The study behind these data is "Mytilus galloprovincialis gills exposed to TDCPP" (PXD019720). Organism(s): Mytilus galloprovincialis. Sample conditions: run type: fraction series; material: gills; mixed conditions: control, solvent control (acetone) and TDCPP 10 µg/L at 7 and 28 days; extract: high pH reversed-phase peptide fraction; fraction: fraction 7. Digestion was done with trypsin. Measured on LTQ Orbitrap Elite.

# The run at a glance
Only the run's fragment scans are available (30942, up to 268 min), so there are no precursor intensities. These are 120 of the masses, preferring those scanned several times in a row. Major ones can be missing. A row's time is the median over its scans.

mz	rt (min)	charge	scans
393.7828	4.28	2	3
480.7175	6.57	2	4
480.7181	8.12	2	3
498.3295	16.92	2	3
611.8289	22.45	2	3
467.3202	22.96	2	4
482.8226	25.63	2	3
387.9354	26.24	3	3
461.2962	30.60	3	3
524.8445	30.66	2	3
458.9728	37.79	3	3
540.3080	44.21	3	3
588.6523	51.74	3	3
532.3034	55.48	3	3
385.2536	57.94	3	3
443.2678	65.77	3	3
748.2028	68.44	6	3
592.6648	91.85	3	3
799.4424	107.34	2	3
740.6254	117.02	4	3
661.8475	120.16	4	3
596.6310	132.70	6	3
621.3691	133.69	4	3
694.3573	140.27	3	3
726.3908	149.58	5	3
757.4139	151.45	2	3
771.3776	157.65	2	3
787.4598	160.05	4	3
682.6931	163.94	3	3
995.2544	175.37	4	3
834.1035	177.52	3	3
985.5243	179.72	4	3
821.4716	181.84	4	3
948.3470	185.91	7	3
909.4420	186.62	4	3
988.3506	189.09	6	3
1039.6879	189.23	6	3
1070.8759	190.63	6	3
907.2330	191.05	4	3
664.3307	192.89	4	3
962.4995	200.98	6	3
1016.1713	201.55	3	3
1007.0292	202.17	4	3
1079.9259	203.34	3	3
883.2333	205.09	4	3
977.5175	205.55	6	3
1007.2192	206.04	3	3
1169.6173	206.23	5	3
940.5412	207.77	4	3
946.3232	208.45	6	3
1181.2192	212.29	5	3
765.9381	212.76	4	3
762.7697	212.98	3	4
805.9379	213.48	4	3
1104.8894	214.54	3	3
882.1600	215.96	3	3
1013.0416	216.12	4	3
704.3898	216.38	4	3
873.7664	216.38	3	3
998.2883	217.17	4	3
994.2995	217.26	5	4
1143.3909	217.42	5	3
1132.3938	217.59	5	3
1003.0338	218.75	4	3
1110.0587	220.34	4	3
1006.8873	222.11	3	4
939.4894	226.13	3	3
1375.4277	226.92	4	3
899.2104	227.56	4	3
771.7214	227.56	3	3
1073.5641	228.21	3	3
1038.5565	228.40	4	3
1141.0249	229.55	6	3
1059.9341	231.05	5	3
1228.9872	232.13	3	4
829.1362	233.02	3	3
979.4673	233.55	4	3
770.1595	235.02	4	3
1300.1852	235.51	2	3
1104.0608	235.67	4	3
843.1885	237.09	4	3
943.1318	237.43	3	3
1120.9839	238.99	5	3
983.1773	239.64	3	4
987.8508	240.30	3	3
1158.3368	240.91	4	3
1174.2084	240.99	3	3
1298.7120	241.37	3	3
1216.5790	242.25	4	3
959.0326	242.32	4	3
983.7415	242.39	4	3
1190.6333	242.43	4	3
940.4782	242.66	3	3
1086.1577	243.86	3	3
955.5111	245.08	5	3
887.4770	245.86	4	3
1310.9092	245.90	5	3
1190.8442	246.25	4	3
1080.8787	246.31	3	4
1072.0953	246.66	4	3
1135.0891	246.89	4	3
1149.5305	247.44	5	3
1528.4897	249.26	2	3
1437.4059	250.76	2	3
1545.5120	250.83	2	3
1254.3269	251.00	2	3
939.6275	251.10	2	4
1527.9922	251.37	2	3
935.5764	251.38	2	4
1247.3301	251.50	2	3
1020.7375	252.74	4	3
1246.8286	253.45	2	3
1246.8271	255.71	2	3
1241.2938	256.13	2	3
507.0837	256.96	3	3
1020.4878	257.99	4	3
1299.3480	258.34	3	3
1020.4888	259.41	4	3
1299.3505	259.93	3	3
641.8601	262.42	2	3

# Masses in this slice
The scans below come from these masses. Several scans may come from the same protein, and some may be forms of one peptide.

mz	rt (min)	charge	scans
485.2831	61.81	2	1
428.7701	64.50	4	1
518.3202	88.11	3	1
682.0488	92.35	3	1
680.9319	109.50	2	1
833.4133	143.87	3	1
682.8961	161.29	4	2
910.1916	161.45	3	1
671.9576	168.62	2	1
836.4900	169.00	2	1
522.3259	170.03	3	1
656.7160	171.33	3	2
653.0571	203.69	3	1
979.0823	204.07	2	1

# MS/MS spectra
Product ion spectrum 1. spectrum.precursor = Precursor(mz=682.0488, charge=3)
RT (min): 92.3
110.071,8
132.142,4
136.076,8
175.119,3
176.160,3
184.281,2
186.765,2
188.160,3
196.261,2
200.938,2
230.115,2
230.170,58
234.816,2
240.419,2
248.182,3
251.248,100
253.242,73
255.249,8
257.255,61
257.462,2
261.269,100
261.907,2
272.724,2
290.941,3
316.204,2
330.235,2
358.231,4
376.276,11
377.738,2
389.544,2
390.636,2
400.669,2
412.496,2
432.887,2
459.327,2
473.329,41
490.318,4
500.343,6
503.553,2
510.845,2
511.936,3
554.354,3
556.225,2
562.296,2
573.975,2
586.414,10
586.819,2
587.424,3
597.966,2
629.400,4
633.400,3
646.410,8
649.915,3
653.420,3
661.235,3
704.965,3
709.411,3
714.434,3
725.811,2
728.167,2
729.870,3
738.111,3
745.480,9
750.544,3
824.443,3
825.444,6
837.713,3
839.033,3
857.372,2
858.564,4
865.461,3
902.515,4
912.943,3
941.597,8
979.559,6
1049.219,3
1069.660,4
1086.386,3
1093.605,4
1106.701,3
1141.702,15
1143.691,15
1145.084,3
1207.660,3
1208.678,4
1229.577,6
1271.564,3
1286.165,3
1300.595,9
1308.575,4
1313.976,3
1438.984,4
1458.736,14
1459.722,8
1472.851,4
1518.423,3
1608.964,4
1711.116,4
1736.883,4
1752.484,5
First choice: (tmt)-K(tmt)GYGDYGGSDLPK(tmt) (very likely)
Assigned peaks: 230.170 tag ion, 473.329 y2, 1458.736 b10, 376.276 y1, 586.414 y3, 136.076 imm(Y), 979.559 b5, 902.515 y7, 587.424 b1, 729.870 b10²⁺

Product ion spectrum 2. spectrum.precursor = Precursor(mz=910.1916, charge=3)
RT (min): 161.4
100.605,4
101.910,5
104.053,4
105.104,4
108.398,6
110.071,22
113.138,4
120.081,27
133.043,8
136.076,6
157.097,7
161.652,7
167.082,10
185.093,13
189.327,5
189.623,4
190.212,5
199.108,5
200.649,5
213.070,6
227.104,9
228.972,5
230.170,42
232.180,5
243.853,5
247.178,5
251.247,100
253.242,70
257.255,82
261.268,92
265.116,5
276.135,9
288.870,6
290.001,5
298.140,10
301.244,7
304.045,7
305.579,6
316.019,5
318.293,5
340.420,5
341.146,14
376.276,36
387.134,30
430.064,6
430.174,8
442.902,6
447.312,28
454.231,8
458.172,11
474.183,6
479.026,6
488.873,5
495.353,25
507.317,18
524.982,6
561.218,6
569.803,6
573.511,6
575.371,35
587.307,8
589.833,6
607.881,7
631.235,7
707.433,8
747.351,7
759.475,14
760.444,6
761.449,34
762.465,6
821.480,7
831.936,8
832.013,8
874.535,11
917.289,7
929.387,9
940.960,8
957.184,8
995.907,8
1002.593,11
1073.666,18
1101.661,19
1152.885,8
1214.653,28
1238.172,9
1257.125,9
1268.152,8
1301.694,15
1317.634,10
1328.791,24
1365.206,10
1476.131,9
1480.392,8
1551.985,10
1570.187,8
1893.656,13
First choice: (tmt)-K(tmt)GDTLGALNVSPDQLWQAK(tmt) (near certain)
Assigned peaks: 230.170 tag ion, 376.276 y1, 575.371 y3, 761.449 y4, 447.312 y2, 1328.791 b9, 1101.661 b7, 1073.666 a7, 1301.694 y9, 341.146 int PDQ, 759.475 b3, 874.535 y5, 1002.593 y6, 454.231 int PDQL, 607.881 b8²⁺

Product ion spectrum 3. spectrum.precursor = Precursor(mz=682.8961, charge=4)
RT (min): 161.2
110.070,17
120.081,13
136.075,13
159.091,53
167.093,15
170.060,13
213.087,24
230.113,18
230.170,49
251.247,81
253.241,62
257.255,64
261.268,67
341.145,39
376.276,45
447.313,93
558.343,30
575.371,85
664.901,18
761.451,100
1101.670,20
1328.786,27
Same neutral mass as scan 2, at another charge and at about the same time. Recurring here: that scan's b7, b9, y1, y2, y3 and y4.
First choice: (tmt)-K(tmt)GDTLGALNVSPDQLWQAK(tmt) (very likely)
Assigned peaks: 761.451 y4, 447.313 y2, 575.371 y3, 159.091 imm(W), 230.170 tag ion, 376.276 y1, 341.145 int PDQ, 558.343 y3-NH3, 1328.786 b9, 213.087 int PD, 1101.670 b7, 664.901 b9²⁺

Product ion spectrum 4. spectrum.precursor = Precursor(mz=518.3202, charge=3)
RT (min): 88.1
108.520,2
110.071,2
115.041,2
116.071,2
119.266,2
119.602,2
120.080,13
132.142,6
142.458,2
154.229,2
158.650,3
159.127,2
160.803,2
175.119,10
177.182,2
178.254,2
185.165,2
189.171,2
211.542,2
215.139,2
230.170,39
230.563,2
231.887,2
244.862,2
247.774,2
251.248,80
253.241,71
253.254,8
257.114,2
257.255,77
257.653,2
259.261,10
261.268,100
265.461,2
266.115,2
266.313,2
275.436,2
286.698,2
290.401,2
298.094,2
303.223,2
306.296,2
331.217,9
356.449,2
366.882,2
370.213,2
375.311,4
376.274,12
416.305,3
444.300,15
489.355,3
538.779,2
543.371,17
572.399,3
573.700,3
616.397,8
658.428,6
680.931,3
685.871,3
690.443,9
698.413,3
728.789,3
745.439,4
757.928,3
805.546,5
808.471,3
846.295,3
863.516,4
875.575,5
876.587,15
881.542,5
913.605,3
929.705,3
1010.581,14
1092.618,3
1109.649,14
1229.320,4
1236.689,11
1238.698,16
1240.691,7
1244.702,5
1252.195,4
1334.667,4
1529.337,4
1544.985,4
First choice: (tmt)-TIVFTETK(tmt)R (near certain)
Assigned peaks: 230.170 tag ion, 543.371 b3, 444.300 b2, 1109.649 y7, 1010.581 y6, 120.080 imm(F), 175.119 y1, 331.217 b1, 690.443 b4, 616.397 y3-NH3, 745.439 y4-NH3, 863.516 y5, 1092.618 y7-NH3, 416.305 a2, 303.223 a1

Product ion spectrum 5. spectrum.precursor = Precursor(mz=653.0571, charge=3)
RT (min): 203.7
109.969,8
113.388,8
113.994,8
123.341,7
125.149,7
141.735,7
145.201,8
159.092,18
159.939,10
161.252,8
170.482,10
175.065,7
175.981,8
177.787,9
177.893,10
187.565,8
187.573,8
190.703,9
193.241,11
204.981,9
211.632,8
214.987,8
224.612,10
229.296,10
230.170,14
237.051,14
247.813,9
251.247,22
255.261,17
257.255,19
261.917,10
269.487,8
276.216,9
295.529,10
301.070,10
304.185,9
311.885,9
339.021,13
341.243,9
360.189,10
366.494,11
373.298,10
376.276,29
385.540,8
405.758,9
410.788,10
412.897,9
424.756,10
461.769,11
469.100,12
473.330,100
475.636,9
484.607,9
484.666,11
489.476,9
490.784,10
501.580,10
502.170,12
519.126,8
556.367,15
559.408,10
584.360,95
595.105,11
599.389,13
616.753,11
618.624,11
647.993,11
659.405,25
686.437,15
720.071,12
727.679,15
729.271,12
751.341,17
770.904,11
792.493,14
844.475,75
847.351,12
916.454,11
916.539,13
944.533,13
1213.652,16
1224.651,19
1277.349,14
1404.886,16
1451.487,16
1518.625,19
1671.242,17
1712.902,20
First choice: (tmt)-SPGIPYVLEIWPK(tmt) (very likely)
Assigned peaks: 473.330 y2, 584.360 b4, 844.475 b6, 376.276 y1, 659.405 y3, 159.092 imm(W), 556.367 a4, 230.170 tag ion, 360.189 int PYV

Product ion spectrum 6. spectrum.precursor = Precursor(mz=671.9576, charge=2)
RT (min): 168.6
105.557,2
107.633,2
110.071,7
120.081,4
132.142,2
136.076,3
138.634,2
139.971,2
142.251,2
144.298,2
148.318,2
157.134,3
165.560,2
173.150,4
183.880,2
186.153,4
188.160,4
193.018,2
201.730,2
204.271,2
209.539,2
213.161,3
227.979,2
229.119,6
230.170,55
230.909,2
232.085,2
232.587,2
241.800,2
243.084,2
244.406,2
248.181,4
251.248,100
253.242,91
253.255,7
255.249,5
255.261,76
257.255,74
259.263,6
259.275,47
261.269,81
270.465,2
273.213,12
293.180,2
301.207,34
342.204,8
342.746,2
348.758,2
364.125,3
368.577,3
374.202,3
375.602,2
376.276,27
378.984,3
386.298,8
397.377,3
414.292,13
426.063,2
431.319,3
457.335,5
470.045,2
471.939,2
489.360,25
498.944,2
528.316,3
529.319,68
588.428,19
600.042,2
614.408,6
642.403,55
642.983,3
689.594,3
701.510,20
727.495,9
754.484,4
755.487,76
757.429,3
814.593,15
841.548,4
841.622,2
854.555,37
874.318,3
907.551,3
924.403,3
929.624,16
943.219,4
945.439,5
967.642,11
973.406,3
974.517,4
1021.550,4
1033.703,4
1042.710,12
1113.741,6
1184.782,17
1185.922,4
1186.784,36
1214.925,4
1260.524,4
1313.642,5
First choice: (tmt)-AIDLLVIK(tmt) (near certain)
Assigned peaks: 755.487 b5, 529.319 b3, 230.170 tag ion, 642.403 b4, 854.555 b6, 301.207 b1, 376.276 y1, 489.360 y2, 701.510 y4, 588.428 y3, 929.624 y6, 814.593 y5, 414.292 b2, 273.213 a1, 1042.710 y7, 967.642 b7, 727.495 a5, 386.298 a2, 342.204 int IDL, 614.408 a4, 342.746 y4-NH3²⁺

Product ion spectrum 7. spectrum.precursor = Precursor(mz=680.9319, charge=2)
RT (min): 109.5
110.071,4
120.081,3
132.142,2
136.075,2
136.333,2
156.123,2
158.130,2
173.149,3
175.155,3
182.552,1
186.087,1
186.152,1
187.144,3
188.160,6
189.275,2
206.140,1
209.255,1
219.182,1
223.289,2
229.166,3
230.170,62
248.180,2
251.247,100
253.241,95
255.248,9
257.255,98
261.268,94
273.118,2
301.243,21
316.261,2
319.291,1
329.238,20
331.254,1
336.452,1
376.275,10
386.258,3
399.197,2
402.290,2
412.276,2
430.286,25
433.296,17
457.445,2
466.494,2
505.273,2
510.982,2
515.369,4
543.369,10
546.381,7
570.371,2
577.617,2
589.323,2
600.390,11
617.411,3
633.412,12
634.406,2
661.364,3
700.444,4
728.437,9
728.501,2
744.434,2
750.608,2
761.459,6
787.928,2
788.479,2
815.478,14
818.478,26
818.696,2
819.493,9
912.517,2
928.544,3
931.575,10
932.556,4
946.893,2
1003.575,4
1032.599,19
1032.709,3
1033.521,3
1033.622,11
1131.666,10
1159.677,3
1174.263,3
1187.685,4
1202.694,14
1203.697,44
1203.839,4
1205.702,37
First choice: (tmt)-VTLGQSLGK(tmt) (near certain)
Assigned peaks: 230.170 tag ion, 430.286 b2, 301.243 a1, 329.238 b1, 433.296 y2, 815.478 b6, 633.412 y4, 600.390 b4, 931.575 y7, 376.275 y1, 543.369 b3, 546.381 y3, 515.369 a3, 402.290 a2, 273.118 int GQS, 412.276 b2-H2O

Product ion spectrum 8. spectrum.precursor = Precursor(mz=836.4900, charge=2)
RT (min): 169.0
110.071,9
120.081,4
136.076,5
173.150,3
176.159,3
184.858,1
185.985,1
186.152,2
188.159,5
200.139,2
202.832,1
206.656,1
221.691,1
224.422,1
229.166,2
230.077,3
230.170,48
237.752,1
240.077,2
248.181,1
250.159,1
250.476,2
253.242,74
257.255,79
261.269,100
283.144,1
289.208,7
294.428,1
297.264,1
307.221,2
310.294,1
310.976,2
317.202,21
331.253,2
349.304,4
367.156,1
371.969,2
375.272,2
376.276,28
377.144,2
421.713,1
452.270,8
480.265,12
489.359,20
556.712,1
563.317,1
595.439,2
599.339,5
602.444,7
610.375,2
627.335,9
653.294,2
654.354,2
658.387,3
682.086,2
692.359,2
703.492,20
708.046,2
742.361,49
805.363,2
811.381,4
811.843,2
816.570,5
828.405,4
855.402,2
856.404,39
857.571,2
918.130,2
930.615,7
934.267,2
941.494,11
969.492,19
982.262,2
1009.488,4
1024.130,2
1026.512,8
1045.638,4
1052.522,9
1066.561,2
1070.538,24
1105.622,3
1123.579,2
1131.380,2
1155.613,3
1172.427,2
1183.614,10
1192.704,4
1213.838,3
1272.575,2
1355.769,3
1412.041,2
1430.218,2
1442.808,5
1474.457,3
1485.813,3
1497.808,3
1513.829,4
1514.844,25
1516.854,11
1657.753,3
First choice: (tmt)-SYFDNITILK(tmt) (near certain)
Assigned peaks: 742.361 b4, 230.170 tag ion, 856.404 b5, 376.276 y1, 1070.538 b7, 317.202 b1, 703.492 y4, 489.359 y2, 969.492 b6, 480.265 b2, 941.494 a6, 1183.614 b8, 627.335 b3, 1052.522 b7-H2O, 452.270 a2, 289.208 a1, 602.444 y3, 930.615 y6, 136.076 imm(Y), 599.339 a3, 816.570 y5, 1045.638 y7, 828.405 a5, 120.081 imm(F), 1192.704 y8, 1355.769 y9, 377.144 int FDN

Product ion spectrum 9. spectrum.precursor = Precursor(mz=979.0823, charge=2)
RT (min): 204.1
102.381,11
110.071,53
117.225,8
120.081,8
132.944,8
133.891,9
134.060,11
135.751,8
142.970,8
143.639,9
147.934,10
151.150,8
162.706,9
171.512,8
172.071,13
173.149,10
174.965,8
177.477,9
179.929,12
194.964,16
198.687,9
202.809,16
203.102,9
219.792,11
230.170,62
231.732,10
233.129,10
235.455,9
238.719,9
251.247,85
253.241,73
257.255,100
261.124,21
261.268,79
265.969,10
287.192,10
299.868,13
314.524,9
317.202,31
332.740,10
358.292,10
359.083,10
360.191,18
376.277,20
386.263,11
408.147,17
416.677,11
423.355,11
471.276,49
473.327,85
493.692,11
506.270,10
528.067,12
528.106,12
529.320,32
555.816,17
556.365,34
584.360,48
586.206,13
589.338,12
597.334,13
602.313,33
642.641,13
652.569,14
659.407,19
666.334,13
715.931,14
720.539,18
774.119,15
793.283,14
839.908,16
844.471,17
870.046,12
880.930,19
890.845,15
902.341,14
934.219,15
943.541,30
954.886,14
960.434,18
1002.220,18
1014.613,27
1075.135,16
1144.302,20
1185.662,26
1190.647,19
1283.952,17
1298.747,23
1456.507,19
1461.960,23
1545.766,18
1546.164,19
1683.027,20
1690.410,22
Same neutral mass as scan 5, at another charge and at about the same time. Shared peaks include that scan's b4, b6, y1, y2 and y3.
First choice: (tmt)-SPGIPYVLEIWPK(tmt) (near certain)
Assigned peaks: 473.327 y2, 230.170 tag ion, 471.276 b3, 584.360 b4, 556.365 a4, 602.313 int PYVLE, 317.202 b1, 943.541 b7, 1014.613 y6, 1185.662 b9, 1298.747 b10, 376.277 y1, 659.407 y3, 360.191 int PYV, 844.471 b6, 386.263 a2

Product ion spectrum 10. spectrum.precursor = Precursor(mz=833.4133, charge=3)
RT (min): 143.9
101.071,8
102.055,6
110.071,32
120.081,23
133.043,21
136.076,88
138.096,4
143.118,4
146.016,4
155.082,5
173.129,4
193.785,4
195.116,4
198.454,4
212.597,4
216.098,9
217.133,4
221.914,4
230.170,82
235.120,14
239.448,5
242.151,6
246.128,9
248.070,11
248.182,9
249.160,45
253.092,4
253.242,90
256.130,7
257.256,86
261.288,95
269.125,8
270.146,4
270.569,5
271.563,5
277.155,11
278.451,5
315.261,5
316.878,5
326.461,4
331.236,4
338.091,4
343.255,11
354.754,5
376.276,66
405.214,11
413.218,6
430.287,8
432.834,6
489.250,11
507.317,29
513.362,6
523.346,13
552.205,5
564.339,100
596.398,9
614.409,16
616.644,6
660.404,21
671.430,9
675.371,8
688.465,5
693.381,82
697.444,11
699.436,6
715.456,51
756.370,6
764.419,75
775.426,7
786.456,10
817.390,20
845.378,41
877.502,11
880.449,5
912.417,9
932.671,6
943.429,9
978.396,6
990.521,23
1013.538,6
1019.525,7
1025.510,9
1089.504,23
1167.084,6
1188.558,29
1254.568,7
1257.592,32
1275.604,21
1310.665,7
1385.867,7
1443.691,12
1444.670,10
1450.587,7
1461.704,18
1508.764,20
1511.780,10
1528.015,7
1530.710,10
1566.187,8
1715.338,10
First choice: YLQSTDHPFVSVSC(cam)LAEGMK(tmt) (near certain)
Assigned peaks: 564.339 y3, 136.076 imm(Y), 693.381 y4, 230.170 tag ion, 764.419 y5, 376.276 y1, 249.160 a2, 845.378 b7, 1257.592 b11-H2O, 110.071 imm(H), 507.317 y2, 1089.504 b9, 120.081 imm(F), 1275.604 b11, 133.043 imm(C(cam)), 817.390 a7, 1461.704 b13, 235.120 int HP, 1443.691 b13-H2O, 877.502 y6, 405.214 b3, 248.070 int SC(cam), 277.155 b2, 1444.670 b13-NH3, 216.098 int QS, 101.071 imm(Q), 675.371 y4-H2O, 1310.665 y10, 1019.525 y7-H2O, 102.055 imm(E), 242.151 int LQ, 253.092 int DH

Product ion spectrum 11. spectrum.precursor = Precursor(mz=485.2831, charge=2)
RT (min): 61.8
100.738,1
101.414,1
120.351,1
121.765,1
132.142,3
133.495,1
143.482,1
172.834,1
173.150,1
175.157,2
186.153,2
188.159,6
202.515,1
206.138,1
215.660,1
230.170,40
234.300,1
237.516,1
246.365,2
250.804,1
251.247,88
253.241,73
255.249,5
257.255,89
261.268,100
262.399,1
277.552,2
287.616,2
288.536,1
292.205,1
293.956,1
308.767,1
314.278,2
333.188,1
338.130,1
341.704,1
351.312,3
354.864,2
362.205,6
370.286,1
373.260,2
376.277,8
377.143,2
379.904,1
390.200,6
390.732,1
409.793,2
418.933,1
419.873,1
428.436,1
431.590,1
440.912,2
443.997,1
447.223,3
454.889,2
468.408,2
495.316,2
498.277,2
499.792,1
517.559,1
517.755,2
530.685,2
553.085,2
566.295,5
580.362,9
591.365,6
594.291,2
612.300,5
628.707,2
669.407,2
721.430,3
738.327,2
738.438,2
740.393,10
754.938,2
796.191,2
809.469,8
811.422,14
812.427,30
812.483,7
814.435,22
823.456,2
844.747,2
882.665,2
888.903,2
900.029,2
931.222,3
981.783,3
First choice: not identified

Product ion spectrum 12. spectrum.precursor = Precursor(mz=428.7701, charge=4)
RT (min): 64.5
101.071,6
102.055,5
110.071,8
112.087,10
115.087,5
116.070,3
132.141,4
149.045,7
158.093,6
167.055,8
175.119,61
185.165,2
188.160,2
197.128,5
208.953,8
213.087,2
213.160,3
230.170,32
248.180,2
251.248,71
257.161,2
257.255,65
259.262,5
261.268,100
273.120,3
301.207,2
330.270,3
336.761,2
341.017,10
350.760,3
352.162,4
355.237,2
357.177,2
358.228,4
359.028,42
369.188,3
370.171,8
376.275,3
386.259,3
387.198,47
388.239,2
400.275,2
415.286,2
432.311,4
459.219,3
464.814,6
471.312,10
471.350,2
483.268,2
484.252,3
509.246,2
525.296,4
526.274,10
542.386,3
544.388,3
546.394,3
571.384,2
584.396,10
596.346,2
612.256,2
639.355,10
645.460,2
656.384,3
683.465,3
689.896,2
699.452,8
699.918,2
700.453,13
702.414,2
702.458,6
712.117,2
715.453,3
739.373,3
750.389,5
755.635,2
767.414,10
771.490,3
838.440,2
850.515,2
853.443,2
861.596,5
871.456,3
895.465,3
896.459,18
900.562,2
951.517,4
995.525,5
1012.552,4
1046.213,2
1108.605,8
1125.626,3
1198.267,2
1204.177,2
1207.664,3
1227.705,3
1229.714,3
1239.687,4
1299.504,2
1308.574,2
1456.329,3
First choice: (tmt)-K(tmt)IVEQIRPDR (near certain)
Assigned peaks: 175.119 y1, 387.198 y3, 230.170 tag ion, 896.459 y7-NH3, 767.414 y6-NH3, 639.355 y5-NH3, 526.274 y4-NH3, 112.087 imm(R-NH3), 370.171 y3-NH3, 1108.605 y9-NH3, 464.814 b4²⁺, 158.093 y1-NH3, 101.071 imm(Q), 102.055 imm(E), 995.525 y8-NH3, 1012.552 y8, 895.465 y7-H2O, 369.188 y3-H2O, 1125.626 y9, 273.120 y2-NH3, 350.760 b2²⁺, 656.384 y5, 357.177 int VEQ

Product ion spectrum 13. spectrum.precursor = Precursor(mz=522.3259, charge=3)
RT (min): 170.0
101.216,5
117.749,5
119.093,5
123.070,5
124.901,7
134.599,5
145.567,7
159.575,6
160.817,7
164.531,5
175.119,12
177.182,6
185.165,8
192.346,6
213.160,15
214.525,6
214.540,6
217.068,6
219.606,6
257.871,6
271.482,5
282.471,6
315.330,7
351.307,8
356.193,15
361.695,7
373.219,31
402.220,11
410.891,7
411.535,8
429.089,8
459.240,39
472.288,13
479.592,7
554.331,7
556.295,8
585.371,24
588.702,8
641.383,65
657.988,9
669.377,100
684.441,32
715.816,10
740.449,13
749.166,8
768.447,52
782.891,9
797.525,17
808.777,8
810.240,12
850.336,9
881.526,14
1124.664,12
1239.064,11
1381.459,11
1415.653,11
First choice: (tmt)-GDGPIVLVLVPTR (near certain)
Assigned peaks: 669.377 b5, 641.383 a5, 768.447 b6, 459.240 b3, 684.441 y6, 373.219 y3, 585.371 y5, 797.525 y7, 213.160 int IV, 356.193 y3-NH3, 881.526 b7, 740.449 a6, 472.288 y4, 175.119 y1, 402.220 b2, 185.165 int IV-CO, 556.295 b4

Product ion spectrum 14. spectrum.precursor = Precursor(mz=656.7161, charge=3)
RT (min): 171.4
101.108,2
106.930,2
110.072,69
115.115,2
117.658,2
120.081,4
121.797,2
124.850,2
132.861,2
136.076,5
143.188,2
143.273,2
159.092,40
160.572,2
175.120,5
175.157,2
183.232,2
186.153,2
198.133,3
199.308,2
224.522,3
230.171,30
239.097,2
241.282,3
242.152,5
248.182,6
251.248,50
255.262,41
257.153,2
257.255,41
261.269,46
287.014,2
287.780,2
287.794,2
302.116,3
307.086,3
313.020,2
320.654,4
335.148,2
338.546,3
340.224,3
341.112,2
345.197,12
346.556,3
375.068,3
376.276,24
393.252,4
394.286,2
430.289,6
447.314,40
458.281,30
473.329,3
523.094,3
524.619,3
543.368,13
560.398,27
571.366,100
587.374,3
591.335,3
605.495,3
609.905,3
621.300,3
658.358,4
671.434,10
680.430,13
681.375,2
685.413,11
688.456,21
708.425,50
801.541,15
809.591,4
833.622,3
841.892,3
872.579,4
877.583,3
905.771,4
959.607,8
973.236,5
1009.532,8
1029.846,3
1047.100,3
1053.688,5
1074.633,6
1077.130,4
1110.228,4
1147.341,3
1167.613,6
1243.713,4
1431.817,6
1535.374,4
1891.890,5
First choice: (tmt)-DLLHWDSALQLAK(tmt) (near certain)
Assigned peaks: 571.366 b3, 110.072 imm(H), 708.425 b4, 159.092 imm(W), 447.314 y2, 230.171 tag ion, 458.281 b2, 560.398 y3, 376.276 y1, 688.456 y4, 801.541 y5, 680.430 a4, 543.368 a3, 345.197 b1, 671.434 y4-NH3, 1009.532 b6, 959.607 y7, 1074.633 y8, 430.289 a2, 242.152 int LQ, 872.579 y6, 302.116 int WD

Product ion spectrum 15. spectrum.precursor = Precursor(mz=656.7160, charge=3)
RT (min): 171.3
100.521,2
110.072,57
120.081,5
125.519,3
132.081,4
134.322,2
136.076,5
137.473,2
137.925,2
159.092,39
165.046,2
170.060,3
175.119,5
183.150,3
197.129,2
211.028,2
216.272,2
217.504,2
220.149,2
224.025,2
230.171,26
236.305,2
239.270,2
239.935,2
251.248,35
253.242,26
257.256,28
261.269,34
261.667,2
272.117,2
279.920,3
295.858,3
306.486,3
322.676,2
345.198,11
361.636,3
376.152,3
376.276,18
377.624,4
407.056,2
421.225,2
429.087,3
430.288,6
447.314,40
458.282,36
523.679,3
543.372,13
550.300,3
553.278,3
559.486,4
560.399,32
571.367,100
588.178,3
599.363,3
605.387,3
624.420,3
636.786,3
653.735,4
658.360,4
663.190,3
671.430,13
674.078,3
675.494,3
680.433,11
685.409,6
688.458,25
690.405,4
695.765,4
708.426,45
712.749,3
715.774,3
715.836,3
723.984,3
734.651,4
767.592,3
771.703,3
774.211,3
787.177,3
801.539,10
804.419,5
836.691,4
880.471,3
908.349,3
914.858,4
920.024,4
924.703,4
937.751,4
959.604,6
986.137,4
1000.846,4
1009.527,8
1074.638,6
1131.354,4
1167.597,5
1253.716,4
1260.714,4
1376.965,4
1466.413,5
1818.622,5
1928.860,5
The same precursor as scan 14 and at about the same time. Shared peaks include scan 14's b6, y1, y2, y3, y4, y5, y7 and y8.
First choice: (tmt)-DLLHWDSALQLAK(tmt) (near certain)
Assigned peaks: 571.367 b3, 110.072 imm(H), 708.426 b4, 447.314 y2, 159.092 imm(W), 458.282 b2, 560.399 y3, 230.171 tag ion, 688.458 y4, 376.276 y1, 671.430 y4-NH3, 543.372 a3, 680.433 a4, 345.198 b1, 801.539 y5, 1009.527 b6, 959.604 y7, 1074.638 y8, 430.288 a2, 1167.597 b8, 1260.714 y9

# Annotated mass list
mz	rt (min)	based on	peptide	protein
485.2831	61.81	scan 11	not assigned	-
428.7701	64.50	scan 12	(tmt)-K(tmt)IVEQIRPDR	RNA helicase (A0A8B6EXN2)
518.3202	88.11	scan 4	(tmt)-TIVFTETK(tmt)R	RNA helicase (A0A8B6EXN2)
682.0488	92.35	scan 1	(tmt)-K(tmt)GYGDYGGSDLPK(tmt)	RNA helicase (A0A8B6EXN2)
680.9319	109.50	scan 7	(tmt)-VTLGQSLGK(tmt)	Cysteine dioxygenase (A0A8B6HPZ2)
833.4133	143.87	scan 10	YLQSTDHPFVSVSC(cam)LAEGMK(tmt)	Actin-modulator (A0A8B6D0L8)
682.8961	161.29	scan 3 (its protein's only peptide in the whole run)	(tmt)-K(tmt)GDTLGALNVSPDQLWQAK(tmt)	Uncharacterized protein (A0A8B6FVL8) (rests on one peptide)
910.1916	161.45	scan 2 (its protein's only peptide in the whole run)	(tmt)-K(tmt)GDTLGALNVSPDQLWQAK(tmt)	Uncharacterized protein (A0A8B6FVL8) (rests on one peptide)
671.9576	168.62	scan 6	(tmt)-AIDLLVIK(tmt)	NADH dehydrogenase [ubiquinone] 1 alpha subcomplex subunit 6 (A0A8B6BYB8)
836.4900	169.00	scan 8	(tmt)-SYFDNITILK(tmt)	Actin-modulator (A0A8B6D0L8)
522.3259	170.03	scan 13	(tmt)-GDGPIVLVLVPTR	RNA helicase (A0A8B6EXN2)
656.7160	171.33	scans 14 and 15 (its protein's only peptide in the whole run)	(tmt)-DLLHWDSALQLAK(tmt)	WD repeat-containing protein 19 (A0A8B6GEE2) (rests on one peptide)
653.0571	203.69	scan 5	(tmt)-SPGIPYVLEIWPK(tmt)	Cysteine dioxygenase (A0A8B6HPZ2)
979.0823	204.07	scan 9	(tmt)-SPGIPYVLEIWPK(tmt)	Cysteine dioxygenase (A0A8B6HPZ2)

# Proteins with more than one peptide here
- Scans 1, 4, 12 and 13: 4 peptides of RNA helicase (MGAL_10B000957, A0A8B6EXN2). These scans cover residues 16-28, 211-223, 310-319 and 390-398 of its 731 residues.
- Scans 5, 7 and 9: 2 peptides of Cysteine dioxygenase (MGAL_10B022145, A0A8B6HPZ2). These scans cover residues 282-303 of its 429 residues.
- Scans 8 and 10: 2 peptides of Actin-modulator (MGAL_10B002664, A0A8B6D0L8). These scans cover residues 140-149 and 338-357 of its 367 residues.